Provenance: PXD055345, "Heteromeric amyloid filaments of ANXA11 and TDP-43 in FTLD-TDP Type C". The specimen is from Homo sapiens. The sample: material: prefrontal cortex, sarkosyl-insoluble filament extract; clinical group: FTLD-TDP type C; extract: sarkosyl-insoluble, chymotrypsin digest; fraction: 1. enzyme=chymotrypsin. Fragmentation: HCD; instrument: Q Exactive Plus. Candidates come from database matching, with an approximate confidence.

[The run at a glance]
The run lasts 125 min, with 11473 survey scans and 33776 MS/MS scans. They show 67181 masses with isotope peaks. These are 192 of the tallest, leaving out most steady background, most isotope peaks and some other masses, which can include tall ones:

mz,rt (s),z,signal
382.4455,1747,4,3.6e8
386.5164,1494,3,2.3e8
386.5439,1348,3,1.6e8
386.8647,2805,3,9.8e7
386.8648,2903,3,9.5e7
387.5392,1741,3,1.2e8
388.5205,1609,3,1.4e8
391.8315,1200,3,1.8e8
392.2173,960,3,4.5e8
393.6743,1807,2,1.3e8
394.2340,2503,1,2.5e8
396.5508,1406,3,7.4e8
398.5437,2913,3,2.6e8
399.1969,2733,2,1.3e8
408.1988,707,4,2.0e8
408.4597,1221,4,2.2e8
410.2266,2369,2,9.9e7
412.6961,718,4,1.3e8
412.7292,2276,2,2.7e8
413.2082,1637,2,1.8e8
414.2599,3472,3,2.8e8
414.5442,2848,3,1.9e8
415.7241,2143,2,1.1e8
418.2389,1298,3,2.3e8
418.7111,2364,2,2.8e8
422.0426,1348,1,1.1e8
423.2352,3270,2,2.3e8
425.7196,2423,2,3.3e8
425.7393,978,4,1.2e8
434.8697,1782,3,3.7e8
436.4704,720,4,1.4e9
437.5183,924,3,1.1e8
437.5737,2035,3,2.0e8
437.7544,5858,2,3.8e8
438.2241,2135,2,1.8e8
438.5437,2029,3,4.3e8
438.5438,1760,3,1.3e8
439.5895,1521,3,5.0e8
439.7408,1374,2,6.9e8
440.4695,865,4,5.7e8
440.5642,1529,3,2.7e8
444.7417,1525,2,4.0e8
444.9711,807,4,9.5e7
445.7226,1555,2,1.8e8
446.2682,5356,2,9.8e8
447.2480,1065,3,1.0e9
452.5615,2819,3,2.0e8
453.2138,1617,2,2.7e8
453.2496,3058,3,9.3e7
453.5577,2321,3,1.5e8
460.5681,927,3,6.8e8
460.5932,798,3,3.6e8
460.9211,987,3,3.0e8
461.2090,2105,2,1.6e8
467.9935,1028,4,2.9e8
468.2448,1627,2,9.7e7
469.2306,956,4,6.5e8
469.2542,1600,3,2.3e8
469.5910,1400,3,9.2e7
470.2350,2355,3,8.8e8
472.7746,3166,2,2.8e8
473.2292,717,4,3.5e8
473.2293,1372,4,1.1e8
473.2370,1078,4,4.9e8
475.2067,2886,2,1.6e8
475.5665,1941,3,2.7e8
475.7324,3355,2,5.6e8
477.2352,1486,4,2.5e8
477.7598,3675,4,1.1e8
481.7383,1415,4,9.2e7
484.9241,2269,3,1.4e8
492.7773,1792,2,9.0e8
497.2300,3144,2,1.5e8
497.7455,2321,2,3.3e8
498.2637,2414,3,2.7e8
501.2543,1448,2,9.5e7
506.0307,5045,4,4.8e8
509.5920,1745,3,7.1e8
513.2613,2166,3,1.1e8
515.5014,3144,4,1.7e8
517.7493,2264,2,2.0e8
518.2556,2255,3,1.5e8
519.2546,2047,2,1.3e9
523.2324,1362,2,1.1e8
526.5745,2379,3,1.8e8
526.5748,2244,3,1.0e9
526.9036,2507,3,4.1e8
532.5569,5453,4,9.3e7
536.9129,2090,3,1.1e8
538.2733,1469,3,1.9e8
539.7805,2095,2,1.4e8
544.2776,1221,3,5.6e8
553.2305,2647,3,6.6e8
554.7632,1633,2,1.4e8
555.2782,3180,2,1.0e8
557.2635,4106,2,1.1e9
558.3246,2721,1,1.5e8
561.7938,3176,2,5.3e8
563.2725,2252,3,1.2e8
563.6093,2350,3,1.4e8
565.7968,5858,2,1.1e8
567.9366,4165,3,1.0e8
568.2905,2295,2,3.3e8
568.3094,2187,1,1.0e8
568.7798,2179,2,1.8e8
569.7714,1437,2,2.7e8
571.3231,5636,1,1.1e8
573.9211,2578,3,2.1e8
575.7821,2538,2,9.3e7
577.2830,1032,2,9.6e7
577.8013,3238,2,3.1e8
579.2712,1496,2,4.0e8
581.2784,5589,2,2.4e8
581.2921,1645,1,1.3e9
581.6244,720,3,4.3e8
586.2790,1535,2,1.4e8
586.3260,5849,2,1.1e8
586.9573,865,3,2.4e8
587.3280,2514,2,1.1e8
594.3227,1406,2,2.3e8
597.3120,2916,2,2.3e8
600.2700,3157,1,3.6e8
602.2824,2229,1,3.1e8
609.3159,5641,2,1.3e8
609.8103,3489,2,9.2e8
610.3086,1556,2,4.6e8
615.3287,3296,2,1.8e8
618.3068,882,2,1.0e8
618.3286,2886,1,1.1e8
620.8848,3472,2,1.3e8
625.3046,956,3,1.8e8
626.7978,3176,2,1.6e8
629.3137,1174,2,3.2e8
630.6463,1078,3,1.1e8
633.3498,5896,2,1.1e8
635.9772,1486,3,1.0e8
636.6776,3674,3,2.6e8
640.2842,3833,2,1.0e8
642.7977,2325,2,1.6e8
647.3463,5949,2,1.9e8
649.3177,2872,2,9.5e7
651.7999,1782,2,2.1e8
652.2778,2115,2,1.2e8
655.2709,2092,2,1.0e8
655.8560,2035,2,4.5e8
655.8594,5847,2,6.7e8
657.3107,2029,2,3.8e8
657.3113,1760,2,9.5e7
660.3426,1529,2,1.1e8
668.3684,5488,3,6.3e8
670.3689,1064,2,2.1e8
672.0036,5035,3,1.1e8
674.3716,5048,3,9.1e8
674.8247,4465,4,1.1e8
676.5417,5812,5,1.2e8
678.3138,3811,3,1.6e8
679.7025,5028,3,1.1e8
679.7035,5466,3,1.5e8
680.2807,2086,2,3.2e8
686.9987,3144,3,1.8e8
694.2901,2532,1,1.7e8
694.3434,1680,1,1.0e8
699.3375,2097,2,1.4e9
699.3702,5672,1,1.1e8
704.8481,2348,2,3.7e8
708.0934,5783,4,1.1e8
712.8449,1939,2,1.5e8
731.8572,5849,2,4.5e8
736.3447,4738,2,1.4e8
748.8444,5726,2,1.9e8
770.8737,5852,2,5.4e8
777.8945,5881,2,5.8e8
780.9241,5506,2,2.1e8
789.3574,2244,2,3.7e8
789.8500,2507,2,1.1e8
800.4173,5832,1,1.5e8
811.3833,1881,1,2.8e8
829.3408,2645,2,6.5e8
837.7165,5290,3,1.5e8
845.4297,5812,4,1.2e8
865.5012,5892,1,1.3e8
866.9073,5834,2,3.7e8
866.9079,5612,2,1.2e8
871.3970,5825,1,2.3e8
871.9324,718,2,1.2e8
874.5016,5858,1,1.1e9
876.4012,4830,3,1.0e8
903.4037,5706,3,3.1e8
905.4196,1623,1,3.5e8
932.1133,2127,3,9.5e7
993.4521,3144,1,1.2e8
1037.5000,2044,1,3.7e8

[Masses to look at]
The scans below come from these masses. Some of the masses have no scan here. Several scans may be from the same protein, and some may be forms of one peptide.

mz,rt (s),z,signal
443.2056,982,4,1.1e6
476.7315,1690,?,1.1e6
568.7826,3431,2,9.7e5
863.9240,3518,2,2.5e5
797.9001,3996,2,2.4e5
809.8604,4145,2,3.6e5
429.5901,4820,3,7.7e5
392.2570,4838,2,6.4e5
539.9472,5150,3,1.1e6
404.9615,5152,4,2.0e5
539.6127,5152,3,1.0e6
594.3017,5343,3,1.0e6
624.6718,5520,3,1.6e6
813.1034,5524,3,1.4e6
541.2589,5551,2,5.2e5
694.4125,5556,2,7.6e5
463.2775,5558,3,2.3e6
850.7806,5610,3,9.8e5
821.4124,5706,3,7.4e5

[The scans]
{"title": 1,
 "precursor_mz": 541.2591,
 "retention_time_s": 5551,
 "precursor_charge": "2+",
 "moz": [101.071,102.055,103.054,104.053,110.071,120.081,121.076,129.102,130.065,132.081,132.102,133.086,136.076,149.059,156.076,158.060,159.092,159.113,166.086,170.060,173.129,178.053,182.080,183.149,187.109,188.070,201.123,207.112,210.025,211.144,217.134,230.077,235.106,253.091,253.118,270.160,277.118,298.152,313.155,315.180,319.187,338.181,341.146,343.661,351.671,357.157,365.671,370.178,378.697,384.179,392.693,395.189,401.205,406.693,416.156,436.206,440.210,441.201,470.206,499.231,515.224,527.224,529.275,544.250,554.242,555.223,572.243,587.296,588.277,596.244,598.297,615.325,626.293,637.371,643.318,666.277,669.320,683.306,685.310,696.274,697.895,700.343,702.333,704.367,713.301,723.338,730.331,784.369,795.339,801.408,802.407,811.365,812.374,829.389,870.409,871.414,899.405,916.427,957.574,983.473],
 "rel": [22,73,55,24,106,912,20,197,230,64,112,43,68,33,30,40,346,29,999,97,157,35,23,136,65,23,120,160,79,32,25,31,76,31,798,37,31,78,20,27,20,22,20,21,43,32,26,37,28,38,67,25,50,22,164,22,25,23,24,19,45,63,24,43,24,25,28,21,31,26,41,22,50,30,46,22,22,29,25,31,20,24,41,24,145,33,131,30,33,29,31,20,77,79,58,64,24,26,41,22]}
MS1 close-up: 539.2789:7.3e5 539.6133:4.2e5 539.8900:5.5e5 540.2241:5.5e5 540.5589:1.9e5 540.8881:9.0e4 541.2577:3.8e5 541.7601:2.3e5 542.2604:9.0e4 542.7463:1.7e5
Rank 1: WKDNWVSF (0.95)
Annotated peaks:
166.086  y1
120.081  immonium F
253.118  y2
159.092  immonium W
416.156  internal-DNW
713.301  b5-NH3
730.331  b5
829.389  b6
298.152  b2-NH3
812.374  b6-NH3
235.106  y2-H2O
187.109  internal-VS
527.224  b4-NH3
515.224  internal-DNWV
544.250  b4
702.333  a5
357.157  b5-NH3++
230.077  internal-DN
801.408  a6
159.113  internal-VS-CO
315.180  b2
916.427  b7
365.671  b5++
899.405  b7-NH3
406.693  b6-NH3++

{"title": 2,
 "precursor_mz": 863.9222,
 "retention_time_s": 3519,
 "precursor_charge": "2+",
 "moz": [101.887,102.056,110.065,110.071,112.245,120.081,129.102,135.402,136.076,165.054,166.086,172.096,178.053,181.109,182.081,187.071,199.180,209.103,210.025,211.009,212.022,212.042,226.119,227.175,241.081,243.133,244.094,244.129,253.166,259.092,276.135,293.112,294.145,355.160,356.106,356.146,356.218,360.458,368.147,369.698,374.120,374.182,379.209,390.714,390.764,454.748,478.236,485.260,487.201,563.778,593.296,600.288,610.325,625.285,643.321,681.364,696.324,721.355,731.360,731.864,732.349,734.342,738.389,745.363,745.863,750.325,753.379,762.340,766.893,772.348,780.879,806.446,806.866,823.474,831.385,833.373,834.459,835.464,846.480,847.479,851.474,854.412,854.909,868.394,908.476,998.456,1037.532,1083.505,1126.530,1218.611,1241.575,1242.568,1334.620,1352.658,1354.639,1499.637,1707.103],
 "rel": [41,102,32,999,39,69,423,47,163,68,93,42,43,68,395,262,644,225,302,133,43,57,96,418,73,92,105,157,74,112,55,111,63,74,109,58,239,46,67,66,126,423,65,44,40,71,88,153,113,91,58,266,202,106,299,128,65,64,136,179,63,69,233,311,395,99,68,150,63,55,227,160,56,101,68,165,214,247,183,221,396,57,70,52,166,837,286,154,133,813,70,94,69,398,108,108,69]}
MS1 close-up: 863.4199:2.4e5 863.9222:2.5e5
Rank 1: LLEEDKPEEPTAHAF as its M+1 isotope (0.99)
Annotated peaks:
110.071  immonium H
998.456  y9
199.180  a2
374.182  y3
227.175  b2
1352.658  b12
745.863  b13++ M+1
745.363  b13++
643.321  y6
600.288  b5
356.218  b3
780.879  b14++
1083.505  b9
485.260  b4
374.120  internal-EED
487.201  internal-LEED
356.106  internal-EED-H2O
1499.637  y13
625.285  internal-PEEPTA
102.056  immonium E
750.325  y13++
1242.568  y11 M+1
166.086  y1
563.778  y10++
854.909  parent-NH3++
1241.575  y11
120.081  immonium F
356.146  internal-PEE
854.412  parent-H2O++
806.866  y14++
772.348  y7

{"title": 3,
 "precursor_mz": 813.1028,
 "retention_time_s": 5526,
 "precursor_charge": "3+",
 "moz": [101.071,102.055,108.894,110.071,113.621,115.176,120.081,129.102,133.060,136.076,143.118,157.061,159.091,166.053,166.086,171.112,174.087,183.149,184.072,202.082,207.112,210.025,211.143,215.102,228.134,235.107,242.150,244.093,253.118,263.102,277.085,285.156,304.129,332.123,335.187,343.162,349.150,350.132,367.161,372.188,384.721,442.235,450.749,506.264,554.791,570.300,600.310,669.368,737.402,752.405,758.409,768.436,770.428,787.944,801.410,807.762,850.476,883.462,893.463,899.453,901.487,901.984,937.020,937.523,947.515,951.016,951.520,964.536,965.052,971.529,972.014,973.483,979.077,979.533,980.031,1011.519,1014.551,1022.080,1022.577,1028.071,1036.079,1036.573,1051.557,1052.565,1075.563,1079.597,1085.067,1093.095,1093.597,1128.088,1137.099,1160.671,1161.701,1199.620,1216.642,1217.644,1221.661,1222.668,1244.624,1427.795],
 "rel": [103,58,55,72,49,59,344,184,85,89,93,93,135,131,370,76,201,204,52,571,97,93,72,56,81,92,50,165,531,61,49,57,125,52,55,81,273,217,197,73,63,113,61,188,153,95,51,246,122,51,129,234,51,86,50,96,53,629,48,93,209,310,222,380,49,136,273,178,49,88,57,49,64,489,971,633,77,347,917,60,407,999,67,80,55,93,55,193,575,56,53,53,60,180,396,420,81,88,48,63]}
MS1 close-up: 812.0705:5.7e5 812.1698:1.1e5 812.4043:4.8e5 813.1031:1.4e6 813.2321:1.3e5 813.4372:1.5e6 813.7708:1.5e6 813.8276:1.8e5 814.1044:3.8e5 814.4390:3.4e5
Rank 1: DGRLQVVDQPLPVRGGNVGINSF (0.99)
Annotated peaks:
980.031  b19++ M+1
1011.519  b9
883.462  b8
253.118  y2
979.533  b19++
1217.644  y12 M+1
1036.079  b20++
1216.642  y12
166.086  y1
120.081  immonium F
901.984  b17++ M+1
349.150  y3-H2O
951.520  b18++ M+1
669.368  b6
768.436  b7
350.132  y3-NH3
901.487  b17++
367.161  y3
1093.095  b21++
506.264  b9++
1199.620  y12-NH3
554.791  b10++
951.016  b18++
101.071  immonium Q
570.300  b5
235.107  y2-H2O
1222.668  b11 M+1
1221.661  b11
343.162  internal-VDQ
372.188  internal-GINS
384.721  b7++
285.156  internal-GIN
1128.088  b22-NH3++
335.187  b6++
600.310  y12-NH3++

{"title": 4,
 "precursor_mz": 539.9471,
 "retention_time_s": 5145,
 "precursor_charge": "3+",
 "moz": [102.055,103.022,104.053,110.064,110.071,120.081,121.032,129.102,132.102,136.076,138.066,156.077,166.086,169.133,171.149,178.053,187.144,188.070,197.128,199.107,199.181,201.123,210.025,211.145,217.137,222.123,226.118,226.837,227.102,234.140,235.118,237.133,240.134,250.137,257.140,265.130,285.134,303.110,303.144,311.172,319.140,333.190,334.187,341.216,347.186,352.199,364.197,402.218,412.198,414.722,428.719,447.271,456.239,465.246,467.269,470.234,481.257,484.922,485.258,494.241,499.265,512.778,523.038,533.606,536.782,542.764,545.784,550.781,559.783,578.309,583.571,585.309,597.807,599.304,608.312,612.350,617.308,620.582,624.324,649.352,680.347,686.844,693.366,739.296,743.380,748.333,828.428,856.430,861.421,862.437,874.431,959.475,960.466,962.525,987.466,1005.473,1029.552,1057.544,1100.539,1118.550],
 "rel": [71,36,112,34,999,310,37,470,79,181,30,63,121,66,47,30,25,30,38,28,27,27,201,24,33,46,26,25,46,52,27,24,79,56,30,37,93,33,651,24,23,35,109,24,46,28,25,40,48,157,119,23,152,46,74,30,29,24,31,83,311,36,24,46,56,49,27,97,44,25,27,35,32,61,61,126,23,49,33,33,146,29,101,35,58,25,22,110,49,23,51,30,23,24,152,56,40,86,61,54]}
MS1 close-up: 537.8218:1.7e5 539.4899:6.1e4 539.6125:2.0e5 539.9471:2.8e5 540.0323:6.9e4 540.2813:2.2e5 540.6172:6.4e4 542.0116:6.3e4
Rank 1: EKARPEYMLPVHF as its M+1 isotope (0.99)
Annotated peaks:
110.071  immonium H
303.144  y2
499.265  y4
120.081  immonium F
136.076  immonium Y
987.466  b8-H2O
680.347  y11++
612.350  y5
166.086  y1
428.719  b7-H2O++
104.053  immonium M
856.430  b7-H2O
334.187  internal-PVH
693.366  b6-H2O
550.781  b9-H2O++
285.134  y2-H2O
494.241  b8-H2O++
240.134  b2-H2O
467.269  b4-H2O
102.055  a1
169.133  internal-PV-CO
608.312  b10++
599.304  b10-H2O++
1100.539  b9-H2O
743.380  y6
1005.473  b8
250.137  y4++
1118.550  b9
234.140  b4-H2O++
874.431  b7
533.606  parent-H2O+++
227.102  internal-PE
347.186  b6-H2O++
559.783  b9++
402.218  y3
197.128  internal-PV
481.257  y4-H2O
199.107  internal-PE-CO
211.145  internal-LP
311.172  b3-H2O
237.133  internal-VH
447.271  internal-LPVH

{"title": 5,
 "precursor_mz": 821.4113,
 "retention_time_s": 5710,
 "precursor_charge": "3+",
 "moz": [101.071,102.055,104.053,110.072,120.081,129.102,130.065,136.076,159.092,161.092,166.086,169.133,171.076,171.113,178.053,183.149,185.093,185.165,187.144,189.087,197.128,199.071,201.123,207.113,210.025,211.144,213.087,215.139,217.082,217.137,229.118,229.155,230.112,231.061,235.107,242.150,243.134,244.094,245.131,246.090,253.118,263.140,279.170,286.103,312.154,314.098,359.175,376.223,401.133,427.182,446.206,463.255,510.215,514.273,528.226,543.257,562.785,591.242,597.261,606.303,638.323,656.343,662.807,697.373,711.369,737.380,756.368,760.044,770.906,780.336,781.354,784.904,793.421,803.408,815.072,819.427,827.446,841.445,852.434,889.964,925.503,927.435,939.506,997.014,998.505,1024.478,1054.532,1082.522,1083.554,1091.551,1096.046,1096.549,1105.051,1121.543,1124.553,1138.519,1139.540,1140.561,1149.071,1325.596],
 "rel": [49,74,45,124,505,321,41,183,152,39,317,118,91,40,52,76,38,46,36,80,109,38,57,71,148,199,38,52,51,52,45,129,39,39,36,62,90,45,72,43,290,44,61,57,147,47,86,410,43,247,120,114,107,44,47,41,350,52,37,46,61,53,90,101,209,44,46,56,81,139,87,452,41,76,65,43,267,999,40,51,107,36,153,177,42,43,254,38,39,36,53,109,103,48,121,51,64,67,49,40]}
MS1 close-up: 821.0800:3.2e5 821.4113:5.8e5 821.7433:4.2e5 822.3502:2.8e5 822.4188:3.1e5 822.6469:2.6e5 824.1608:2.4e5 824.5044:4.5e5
Rank 1: LC(cam)RRPTPQDSPIFLPVDDTSF as its M+1 isotope (0.99)
Annotated peaks:
841.445  b14++
120.081  immonium F
784.904  b13++
562.785  b9++
166.086  y1
253.118  y2
1054.532  b18++
427.182  internal-PVDD
711.369  b12++
211.144  internal-PI
997.014  b17++
939.506  b16++
312.154  internal-PVD
780.336  y7
1124.553  b9
169.133  internal-PV-CO
1096.549  b19-NH3++
197.128  internal-PV
1105.051  b19++
171.076  internal-TS-H2O
189.087  internal-TS
183.149  internal-PI-CO
815.072  parent-H2O+++
1096.046  b19-H2O++
889.964  b15++
217.082  internal-DT
101.071  immonium Q
528.226  internal-PVDDT
606.303  b10++
244.094  internal-QD
231.061  internal-DD
161.092  internal-TS-CO
185.093  internal-SP
199.071  internal-DT-H2O
235.107  y2-H2O

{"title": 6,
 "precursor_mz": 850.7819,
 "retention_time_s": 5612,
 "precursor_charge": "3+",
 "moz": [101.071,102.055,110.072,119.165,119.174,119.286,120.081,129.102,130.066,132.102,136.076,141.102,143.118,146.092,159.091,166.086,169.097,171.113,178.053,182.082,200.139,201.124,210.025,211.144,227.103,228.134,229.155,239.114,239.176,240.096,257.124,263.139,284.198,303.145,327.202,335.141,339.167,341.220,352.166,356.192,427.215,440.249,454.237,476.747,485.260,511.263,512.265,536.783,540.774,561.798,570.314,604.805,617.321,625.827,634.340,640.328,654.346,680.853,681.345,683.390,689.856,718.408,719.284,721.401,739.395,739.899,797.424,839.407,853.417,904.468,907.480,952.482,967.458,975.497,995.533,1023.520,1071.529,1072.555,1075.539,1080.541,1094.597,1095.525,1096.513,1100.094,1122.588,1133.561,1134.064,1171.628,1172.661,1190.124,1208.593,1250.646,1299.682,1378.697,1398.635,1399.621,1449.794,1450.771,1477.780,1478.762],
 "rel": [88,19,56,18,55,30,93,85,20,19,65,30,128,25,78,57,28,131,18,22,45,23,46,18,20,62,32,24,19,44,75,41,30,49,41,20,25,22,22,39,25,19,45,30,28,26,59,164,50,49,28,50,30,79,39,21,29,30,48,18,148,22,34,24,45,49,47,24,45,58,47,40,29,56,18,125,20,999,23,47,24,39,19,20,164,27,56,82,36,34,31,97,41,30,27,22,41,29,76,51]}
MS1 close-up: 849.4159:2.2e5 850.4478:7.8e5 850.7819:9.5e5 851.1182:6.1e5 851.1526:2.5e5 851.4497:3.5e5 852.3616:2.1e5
Rank 1: AVLGGERGGPEVQQVPAGERPLWF as its M+1 isotope (0.99)
Annotated peaks:
1072.555  y9
536.783  y9++
1122.588  b12
689.856  b14++
171.113  b2
143.118  a2
1023.520  b11
1250.646  b13
120.081  immonium F
101.071  immonium Q
1171.628  y10
625.827  b13++
159.091  immonium W
1477.780  b15
257.124  internal-QQ
228.134  internal-VQ
512.265  b11++
904.468  y7
166.086  y1
1134.064  y21++ M+1
975.497  y8
561.798  b12++
739.899  b15++ M+1
681.345  b14-NH3++
797.424  b9
739.395  b15++
200.139  internal-VQ-CO
1299.682  y11
327.202  internal-VLGG
356.192  internal-VQQ
1190.124  y22++
1378.697  b14
680.853  b14-H2O++
284.198  b3
617.321  b13-NH3++
141.102  internal-PA-CO
169.097  internal-PA
1133.561  y21++
511.263  internal-PAGER
1094.597  a12
352.166  y2
718.408  y5
341.220  b4
227.103  internal-PE
102.055  immonium E
211.144  internal-PL
683.390  b7

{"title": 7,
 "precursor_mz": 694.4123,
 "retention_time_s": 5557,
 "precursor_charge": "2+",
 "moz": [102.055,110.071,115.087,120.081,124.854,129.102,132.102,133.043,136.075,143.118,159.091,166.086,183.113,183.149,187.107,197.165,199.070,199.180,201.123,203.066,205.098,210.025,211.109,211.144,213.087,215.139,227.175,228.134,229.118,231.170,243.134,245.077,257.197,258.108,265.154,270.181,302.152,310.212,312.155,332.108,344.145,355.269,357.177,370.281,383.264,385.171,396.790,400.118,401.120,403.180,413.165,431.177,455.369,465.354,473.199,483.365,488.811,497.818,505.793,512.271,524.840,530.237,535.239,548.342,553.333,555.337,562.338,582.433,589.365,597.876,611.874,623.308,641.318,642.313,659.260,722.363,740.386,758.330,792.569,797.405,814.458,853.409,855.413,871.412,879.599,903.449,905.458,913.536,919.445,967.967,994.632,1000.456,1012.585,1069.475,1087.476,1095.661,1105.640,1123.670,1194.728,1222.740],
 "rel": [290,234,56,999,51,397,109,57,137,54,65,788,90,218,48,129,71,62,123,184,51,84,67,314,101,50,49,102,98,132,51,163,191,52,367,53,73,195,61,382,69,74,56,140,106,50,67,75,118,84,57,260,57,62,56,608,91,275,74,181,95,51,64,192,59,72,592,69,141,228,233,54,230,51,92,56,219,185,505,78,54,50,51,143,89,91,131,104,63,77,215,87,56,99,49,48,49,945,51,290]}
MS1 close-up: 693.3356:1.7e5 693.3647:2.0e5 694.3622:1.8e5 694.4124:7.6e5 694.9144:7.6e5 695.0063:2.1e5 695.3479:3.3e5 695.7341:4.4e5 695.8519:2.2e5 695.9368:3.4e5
Rank 1: KKLLPLVSDEVF (0.99)
Annotated peaks:
120.081  immonium F
1123.670  b10
166.086  y1
483.365  b4
562.338  b10++
792.569  b7
332.108  internal-SDE
265.154  y2
211.144  internal-LP
1222.740  b11
102.055  immonium E
497.818  b9++
431.177  internal-VSDE
611.874  b11++
183.149  internal-LP-CO
994.632  b9
310.212  internal-PLV
257.197  b2
203.066  internal-SD
512.271  internal-PLVSD
245.077  internal-DE
370.281  b3
905.458  y8
201.123  internal-EV-CO
229.118  internal-EV
488.811  b9-H2O++
879.599  b8
355.269  internal-KLL
344.145  internal-DEV
396.790  b7++
211.109  internal-EV-H2O
199.180  internal-LL-CO
465.354  b4-H2O
553.333  b10-H2O++
455.369  a4
227.175  internal-LL
187.107  internal-VS
Probably mixed in: SGEQAGEVLESAVL, 2+, precursor 694.85. Ions: y1 132.102, y2 231.170, b5 473.199, b7 659.260, b8 758.330, b9 871.412, b10 1000.456

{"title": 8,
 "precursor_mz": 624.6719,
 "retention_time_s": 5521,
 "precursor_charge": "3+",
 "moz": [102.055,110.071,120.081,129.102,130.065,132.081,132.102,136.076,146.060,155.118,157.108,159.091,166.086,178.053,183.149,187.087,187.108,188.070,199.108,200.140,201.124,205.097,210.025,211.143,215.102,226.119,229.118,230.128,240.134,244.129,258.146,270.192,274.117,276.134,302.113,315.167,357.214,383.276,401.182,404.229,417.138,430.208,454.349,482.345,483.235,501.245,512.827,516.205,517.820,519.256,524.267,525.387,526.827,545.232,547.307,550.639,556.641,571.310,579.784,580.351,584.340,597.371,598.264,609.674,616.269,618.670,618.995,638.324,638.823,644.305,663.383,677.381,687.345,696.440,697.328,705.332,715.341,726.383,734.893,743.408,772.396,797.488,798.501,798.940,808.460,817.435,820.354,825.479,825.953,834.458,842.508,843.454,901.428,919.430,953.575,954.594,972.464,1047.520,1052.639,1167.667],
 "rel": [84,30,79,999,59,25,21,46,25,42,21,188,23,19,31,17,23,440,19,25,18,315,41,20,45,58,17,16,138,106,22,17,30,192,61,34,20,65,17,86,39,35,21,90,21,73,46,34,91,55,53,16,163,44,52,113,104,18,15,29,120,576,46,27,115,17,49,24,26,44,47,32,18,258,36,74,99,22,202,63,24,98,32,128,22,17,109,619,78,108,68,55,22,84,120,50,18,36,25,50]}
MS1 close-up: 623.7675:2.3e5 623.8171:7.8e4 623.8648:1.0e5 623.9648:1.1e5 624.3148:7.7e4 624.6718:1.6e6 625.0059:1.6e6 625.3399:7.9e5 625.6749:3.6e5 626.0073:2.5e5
Rank 1: RILVDVEKVDWDKAW (0.99)
Annotated peaks:
825.479  b7
597.371  b5
205.097  y1
696.440  b6
734.893  b12++
276.134  y2
159.091  immonium W
526.827  b9++
240.134  internal-EK-H2O
798.940  b13++
584.340  b10++
953.575  b8
820.354  y6
834.458  b14++
244.129  internal-DK
797.488  a7
517.820  b9-H2O++
482.345  b4
404.229  y3
919.430  y7
102.055  immonium E
825.953  b14-NH3++
705.332  y5
501.245  y4-H2O
383.276  b3
302.113  internal-DW
519.256  y4
524.267  y8++
1167.667  b10
618.995  parent-NH3+++
215.102  internal-VD
545.232  internal-DWDK
417.138  internal-DWD
1047.520  y8
430.208  internal-WDK
315.167  internal-DKA
516.205  internal-VDWD
677.381  b11++
274.117  internal-DW-CO
580.351  b5-NH3
638.823  y10++ M+1
200.140  internal-KA
1052.639  b9
638.324  y10++
187.108  internal-VD-CO
808.460  b7-NH3
726.383  b12-NH3++
258.146  internal-EK
454.349  a4
357.214  internal-VEK
201.124  internal-VE-CO
187.087  y1-H2O
618.670  parent-H2O+++
270.192  b2
229.118  internal-VE
401.182  internal-VDW
579.784  y9-H2O++

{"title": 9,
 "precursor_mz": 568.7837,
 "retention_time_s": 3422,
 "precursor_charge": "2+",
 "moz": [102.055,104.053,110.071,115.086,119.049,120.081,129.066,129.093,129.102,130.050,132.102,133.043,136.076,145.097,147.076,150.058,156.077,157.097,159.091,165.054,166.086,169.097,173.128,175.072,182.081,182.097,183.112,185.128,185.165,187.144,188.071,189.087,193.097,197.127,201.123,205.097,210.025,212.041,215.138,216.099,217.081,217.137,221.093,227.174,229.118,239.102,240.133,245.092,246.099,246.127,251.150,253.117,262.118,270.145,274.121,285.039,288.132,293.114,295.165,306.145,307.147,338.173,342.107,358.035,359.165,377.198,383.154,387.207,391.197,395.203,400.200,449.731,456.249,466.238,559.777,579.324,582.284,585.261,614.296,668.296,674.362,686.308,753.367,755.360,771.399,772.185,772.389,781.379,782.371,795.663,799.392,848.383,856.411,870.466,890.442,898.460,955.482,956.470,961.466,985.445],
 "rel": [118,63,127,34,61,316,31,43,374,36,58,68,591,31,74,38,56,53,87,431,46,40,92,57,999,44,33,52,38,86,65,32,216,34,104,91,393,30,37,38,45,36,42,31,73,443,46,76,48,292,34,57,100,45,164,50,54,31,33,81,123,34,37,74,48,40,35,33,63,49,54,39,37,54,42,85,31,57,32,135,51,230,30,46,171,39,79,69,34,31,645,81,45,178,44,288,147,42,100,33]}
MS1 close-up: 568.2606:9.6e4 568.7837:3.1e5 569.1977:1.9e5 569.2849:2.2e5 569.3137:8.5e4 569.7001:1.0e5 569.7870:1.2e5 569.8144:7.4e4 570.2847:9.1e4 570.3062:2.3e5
Rank 1: SRDPETLVGY (0.99)
Annotated peaks:
182.081  y1
799.392  b7
136.076  immonium Y
239.102  y2
898.460  b8
686.308  b6
870.466  a8
771.399  a7
955.482  b9
668.296  b6-H2O
102.055  immonium E
781.379  b7-H2O
391.197  b7-H2O++
585.261  b5
400.200  b7++
359.165  b3
221.093  y2-H2O
559.777  parent-H2O++
449.731  b8++
338.173  y3
782.371  b7-NH3

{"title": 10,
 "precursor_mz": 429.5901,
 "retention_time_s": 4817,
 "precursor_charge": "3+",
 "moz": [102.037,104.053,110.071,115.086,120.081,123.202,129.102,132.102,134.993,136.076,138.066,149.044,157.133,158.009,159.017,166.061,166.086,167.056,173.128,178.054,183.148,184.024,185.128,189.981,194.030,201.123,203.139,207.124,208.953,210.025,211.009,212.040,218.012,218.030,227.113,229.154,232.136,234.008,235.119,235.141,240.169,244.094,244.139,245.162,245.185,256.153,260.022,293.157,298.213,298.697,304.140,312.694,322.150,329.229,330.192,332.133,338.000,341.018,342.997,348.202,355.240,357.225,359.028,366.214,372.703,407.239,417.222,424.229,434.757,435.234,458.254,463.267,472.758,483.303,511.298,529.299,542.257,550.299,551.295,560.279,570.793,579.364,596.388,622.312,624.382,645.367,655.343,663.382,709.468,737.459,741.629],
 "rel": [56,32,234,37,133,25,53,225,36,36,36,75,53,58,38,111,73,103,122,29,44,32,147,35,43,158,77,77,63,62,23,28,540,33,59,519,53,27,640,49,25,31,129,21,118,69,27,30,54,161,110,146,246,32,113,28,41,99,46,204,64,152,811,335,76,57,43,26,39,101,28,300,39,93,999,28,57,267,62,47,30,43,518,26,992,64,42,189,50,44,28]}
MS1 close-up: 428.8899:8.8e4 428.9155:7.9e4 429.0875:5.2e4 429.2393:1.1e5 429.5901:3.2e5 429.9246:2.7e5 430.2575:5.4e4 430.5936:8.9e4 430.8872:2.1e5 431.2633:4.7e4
Rank 1: SRIPGLLSPHPL (0.99)
Annotated peaks:
511.298  b5
624.382  b6
235.119  internal-PH
229.154  y2
596.388  a6
366.214  y3
463.267  y4
550.299  y5
322.150  internal-SPH
110.071  immonium H
132.102  y1
348.202  y3-H2O
663.382  y6
201.123  internal-LS
357.225  b3
312.694  b6++
244.139  b2
173.128  internal-LS-CO
304.140  internal-SPH-H2O
435.234  internal-LSPH
483.303  a5
207.124  internal-PH-CO
256.153  b5++
645.367  y6-H2O
227.113  b2-NH3
232.136  y4++
709.468  a7
737.459  b7
329.229  a3

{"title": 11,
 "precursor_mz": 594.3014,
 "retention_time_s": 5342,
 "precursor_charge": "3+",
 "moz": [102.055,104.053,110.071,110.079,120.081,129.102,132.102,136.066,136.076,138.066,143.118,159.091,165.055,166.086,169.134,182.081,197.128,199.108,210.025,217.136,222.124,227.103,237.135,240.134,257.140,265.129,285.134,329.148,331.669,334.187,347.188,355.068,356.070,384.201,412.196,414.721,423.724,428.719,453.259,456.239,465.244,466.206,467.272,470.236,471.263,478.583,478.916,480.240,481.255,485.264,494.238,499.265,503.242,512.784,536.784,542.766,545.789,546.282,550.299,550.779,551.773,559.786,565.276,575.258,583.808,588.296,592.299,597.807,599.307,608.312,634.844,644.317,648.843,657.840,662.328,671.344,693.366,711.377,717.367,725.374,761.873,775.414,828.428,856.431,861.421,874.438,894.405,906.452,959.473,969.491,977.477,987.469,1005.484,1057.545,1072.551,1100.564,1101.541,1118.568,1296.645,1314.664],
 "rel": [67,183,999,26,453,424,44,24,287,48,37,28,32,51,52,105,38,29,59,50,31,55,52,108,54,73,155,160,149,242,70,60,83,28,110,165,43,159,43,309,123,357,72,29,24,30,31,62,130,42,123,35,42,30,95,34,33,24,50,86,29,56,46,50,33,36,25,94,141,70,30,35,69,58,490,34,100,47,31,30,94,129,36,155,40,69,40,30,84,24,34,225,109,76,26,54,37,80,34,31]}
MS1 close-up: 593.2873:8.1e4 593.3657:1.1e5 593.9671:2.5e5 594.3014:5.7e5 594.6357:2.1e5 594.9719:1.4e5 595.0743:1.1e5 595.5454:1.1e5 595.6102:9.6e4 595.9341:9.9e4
Rank 1: EKARPEYMLPVHFY as its M+1 isotope (0.99)
Annotated peaks:
110.071  immonium H
662.328  y5
120.081  immonium F
466.206  y3
136.076  immonium Y
334.187  internal-PVH
987.469  b8-H2O
104.053  immonium M
329.148  y2
428.719  b7-H2O++
856.431  b7-H2O
285.134  internal-HF
331.669  y5++
599.307  b10-H2O++
481.255  internal-PVHF
775.414  y6
494.238  b8-H2O++
1005.484  b8
240.134  b2-H2O
182.081  y1
693.366  b6-H2O
761.873  y12++
550.779  b9-H2O++
1118.568  b9
467.272  b4-H2O
608.312  b10++
347.188  b6-H2O++
874.438  b7
648.843  b11-H2O++
102.055  a1
657.840  b11++
559.786  b9++
227.103  internal-PE
1100.564  b9-H2O
257.140  internal-HF-CO
237.135  internal-VH
169.134  internal-PV-CO
711.377  b6
565.276  y4
503.242  b8++
197.128  internal-PV
1101.541  b9-NH3
588.296  parent-NH3+++
717.367  b12-H2O++
906.452  y7
199.108  internal-PE-CO
384.201  internal-VHF

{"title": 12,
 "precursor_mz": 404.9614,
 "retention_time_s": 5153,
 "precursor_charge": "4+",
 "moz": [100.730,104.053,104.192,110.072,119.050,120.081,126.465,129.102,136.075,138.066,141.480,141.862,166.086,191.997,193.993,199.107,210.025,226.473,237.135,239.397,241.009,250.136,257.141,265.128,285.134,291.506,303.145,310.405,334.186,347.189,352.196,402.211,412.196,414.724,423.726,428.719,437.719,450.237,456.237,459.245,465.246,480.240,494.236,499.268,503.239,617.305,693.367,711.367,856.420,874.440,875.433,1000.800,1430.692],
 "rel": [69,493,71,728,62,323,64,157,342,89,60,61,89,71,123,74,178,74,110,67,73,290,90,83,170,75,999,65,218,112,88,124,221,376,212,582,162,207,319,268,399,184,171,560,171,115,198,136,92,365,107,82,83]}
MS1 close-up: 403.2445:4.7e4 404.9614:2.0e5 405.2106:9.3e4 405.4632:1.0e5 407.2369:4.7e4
Rank 1: EKARPEYMLPVHF (0.99)
Annotated peaks:
303.145  y2
110.072  immonium H
428.719  b7-H2O++
499.268  y4
104.053  immonium M
874.440  b7
136.075  immonium Y
120.081  immonium F
250.136  y4++
334.186  internal-PVH
693.367  b6-H2O
494.236  b8-H2O++
503.239  b8++
285.134  y2-H2O
437.719  b7++
711.367  b6
402.211  y3
347.189  b6-H2O++
237.135  internal-VH
856.420  b7-H2O
166.086  y1

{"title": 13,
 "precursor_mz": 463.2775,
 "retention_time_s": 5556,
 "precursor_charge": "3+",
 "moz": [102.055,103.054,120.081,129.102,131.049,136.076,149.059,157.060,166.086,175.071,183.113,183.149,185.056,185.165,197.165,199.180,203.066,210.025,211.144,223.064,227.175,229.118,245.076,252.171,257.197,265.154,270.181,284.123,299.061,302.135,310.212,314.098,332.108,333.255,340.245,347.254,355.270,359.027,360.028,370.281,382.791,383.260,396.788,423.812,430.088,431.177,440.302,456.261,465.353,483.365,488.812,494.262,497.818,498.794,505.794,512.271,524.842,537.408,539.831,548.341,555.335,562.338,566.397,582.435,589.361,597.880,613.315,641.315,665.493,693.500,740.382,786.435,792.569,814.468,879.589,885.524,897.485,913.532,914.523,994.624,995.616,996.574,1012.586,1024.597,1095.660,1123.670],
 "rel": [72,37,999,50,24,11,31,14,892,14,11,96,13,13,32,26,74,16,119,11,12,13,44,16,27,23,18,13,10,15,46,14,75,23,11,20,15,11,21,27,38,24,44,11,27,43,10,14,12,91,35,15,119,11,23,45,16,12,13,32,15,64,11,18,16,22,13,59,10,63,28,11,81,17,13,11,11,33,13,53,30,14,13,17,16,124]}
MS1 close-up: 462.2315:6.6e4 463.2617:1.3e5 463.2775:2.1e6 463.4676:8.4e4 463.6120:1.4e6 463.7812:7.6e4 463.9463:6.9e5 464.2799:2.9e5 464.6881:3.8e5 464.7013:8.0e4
Same neutral mass as scan 7, in a different charge state and at about the same time. Recurring here: that scan's b7, b7++, b9, b9++, b10, b10++, y1 and y2.
Rank 1: KKLLPLVSDEVF (0.99)
Annotated peaks:
120.081  immonium F
166.086  y1
1123.670  b10
211.144  internal-LP
497.818  b9++
183.149  internal-LP-CO
483.365  b4
792.569  b7
332.108  internal-SDE
203.066  internal-SD
102.055  immonium E
562.338  b10++
693.500  b6
641.315  internal-PLVSDE
994.624  b9
129.102  b2++
310.212  internal-PLV
512.271  internal-PLVSD
245.076  internal-DE
396.788  b7++
431.177  internal-VSDE
488.812  b9-H2O++
370.281  b3
257.197  b2
199.180  internal-LL-CO
265.154  y2
347.254  b6++
355.270  internal-KLL
302.135  internal-VSD
314.098  internal-SDE-H2O
175.071  internal-SD-CO
229.118  internal-EV
284.123  internal-VSD-H2O
185.056  internal-SD-H2O
227.175  internal-LL
465.353  b4-H2O
440.302  b8++

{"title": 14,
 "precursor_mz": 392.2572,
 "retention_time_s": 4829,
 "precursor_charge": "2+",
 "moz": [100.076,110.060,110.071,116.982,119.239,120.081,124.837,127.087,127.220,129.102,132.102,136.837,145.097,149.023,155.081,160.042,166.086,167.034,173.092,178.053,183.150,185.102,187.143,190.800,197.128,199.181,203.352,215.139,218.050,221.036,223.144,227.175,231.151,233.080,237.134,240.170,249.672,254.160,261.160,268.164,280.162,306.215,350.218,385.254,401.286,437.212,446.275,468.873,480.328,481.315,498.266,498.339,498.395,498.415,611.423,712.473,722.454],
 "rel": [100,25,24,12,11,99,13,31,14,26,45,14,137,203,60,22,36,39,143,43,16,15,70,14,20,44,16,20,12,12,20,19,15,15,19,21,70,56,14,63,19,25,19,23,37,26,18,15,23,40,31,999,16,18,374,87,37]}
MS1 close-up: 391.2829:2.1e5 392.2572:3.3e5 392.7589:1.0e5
Rank 1: ATLPRLL (0.99)
Annotated peaks:
498.339  y4
611.423  y5
173.092  b2
145.097  a2
712.473  y6
187.143  internal-TL-CO
249.672  y4++
268.164  b3-H2O
155.081  b2-H2O
254.160  internal-PR
132.102  y1
481.315  y4-NH3
401.286  y3
306.215  y5++
480.328  y4-H2O
197.128  internal-TL-H2O
215.139  internal-TL
227.175  y2-H2O
261.160  b5-H2O++

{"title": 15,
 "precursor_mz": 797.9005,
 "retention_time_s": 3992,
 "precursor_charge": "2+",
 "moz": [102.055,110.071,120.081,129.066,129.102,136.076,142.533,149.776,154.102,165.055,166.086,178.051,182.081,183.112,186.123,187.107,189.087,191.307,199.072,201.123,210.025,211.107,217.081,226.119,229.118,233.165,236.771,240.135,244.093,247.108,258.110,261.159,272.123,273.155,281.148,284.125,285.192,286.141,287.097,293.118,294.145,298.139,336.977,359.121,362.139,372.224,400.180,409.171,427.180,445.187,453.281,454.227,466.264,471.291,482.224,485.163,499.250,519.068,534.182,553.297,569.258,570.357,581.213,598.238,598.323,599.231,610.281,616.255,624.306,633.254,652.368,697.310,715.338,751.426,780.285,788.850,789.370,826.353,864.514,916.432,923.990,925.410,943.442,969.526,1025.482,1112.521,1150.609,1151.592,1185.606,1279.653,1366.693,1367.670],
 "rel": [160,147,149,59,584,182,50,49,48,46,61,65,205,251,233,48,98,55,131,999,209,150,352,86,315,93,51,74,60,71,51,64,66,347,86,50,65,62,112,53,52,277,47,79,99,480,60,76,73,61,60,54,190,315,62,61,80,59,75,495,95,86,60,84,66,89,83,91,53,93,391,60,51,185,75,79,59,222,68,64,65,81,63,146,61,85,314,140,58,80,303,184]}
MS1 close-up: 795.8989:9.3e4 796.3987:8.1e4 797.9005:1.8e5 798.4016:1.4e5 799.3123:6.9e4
Rank 1: EVSEN(deam)GNLVVSGKVY (0.65); else EVSENGN(deam)LVVSGKVY (0.35)
Annotated peaks under the best match:
201.123  a2
553.297  y5
372.224  internal-VSGK
652.368  y6
217.081  internal-SE
273.155  internal-SGK
229.118  b2
1150.609  y11
1366.693  y13
298.139  b3-H2O
186.123  internal-GK
826.353  b8-H2O
182.081  y1
466.264  y4
751.426  y7
136.076  immonium Y
102.055  a1
211.107  b2-H2O
199.072  internal-SE-H2O
287.097  internal-N(deam)GN
189.087  internal-SE-CO
599.231  b6-H2O
281.148  y2
1112.521  b11-NH3
925.410  b9-H2O
1279.653  y12
427.180  b4-H2O
864.514  y8
285.192  internal-GKV
943.442  b9
445.187  b4
1025.482  b10-NH3
400.180  internal-N(deam)GNL
187.107  internal-VS

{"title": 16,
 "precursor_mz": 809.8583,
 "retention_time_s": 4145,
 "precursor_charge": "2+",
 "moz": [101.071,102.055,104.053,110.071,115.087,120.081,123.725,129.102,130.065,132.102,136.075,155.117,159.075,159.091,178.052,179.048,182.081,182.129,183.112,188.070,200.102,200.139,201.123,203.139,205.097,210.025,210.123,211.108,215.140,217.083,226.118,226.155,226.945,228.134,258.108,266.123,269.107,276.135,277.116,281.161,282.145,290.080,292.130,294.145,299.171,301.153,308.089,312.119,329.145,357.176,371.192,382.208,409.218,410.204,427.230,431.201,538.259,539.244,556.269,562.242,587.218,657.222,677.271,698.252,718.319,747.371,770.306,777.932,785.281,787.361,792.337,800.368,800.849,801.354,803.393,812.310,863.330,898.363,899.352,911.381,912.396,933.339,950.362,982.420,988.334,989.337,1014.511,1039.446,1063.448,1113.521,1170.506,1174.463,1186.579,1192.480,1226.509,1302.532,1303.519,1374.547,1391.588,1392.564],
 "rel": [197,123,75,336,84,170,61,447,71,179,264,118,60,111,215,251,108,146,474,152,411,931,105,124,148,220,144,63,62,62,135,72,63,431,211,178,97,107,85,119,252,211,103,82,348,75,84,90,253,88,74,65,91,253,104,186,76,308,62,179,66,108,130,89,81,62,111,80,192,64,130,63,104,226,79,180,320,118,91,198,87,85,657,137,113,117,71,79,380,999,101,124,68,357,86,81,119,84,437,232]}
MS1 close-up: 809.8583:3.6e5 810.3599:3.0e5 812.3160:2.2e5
Rank 1: QVAQELSGEDMHQF (0.99)
Annotated peaks:
200.139  a2
950.362  y8
183.112  internal-LS-H2O
1391.588  y12
228.134  b2
200.102  internal-AQ
1063.448  y9
1192.480  y10
299.171  b3
110.071  immonium H
863.330  y7
539.244  b5-NH3
410.204  b4-NH3
329.145  internal-AQE
282.145  b3-NH3
801.354  parent-NH3++
258.108  internal-QE
101.071  a1
431.201  y3
562.242  y4
266.123  internal-HQ
120.081  immonium F
210.123  b2-H2O
677.271  y5
1174.463  y10-H2O
102.055  immonium E
281.161  b3-H2O
1303.519  y11-NH3
276.135  y2-H2O
201.123  internal-LS
427.230  b4
800.849  parent-H2O++
1170.506  b11-H2O
269.107  internal-MH
409.218  b4-H2O
277.116  y2-NH3
933.339  y8-NH3
1374.547  y12-NH3
294.145  y2
718.319  b13-H2O++
1302.532  y11-H2O
538.259  b5-H2O
104.053  immonium M
371.192  internal-QEL
211.108  b2-NH3
556.269  b5

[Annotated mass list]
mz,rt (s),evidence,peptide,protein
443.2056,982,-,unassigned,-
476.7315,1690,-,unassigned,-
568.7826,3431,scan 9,SRDPETLVGY,FASN
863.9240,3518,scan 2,LLEEDKPEEPTAHAF as its M+1 isotope,FASN
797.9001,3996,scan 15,EVSEN(deam)GNLVVSGKVY (site uncertain),FASN
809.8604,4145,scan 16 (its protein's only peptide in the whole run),QVAQELSGEDMHQF,TSNAX (rests on one peptide)
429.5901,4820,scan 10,SRIPGLLSPHPL,FASN
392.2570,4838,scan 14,ATLPRLL,FASN
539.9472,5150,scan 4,EKARPEYMLPVHF as its M+1 isotope,PYGB
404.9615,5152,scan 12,EKARPEYMLPVHF,PYGB
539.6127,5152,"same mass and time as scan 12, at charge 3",EKARPEYMLPVHF,PYGB
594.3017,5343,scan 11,EKARPEYMLPVHFY as its M+1 isotope,PYGB
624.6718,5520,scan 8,RILVDVEKVDWDKAW,PYGB
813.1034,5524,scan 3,DGRLQVVDQPLPVRGGNVGINSF,FASN
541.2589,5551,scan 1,WKDNWVSF,FASN
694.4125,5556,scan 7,KKLLPLVSDEVF,PYGB
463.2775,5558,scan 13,KKLLPLVSDEVF,PYGB
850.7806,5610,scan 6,AVLGGERGGPEVQQVPAGERPLWF as its M+1 isotope,FASN
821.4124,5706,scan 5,LC(cam)RRPTPQDSPIFLPVDDTSF as its M+1 isotope,FASN

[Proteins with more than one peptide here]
- Scans 1, 2, 3, 5, 6, 9, 10, 14 and 15: 9 peptides of Fatty acid synthase (FASN, P49327). These scans cover residues 121-130, 371-393, 418-424, 471-494, 945-959, 1022-1029, 1254-1265, 1402-1422 and 1518-1532 of its 2511 residues.
- Scans 4, 7, 8, 11, 12 and 13: 4 peptides of Glycogen phosphorylase, brain form (PYGB, P11216). These scans cover residues 191-204, 352-366 and 520-531 of its 843 residues.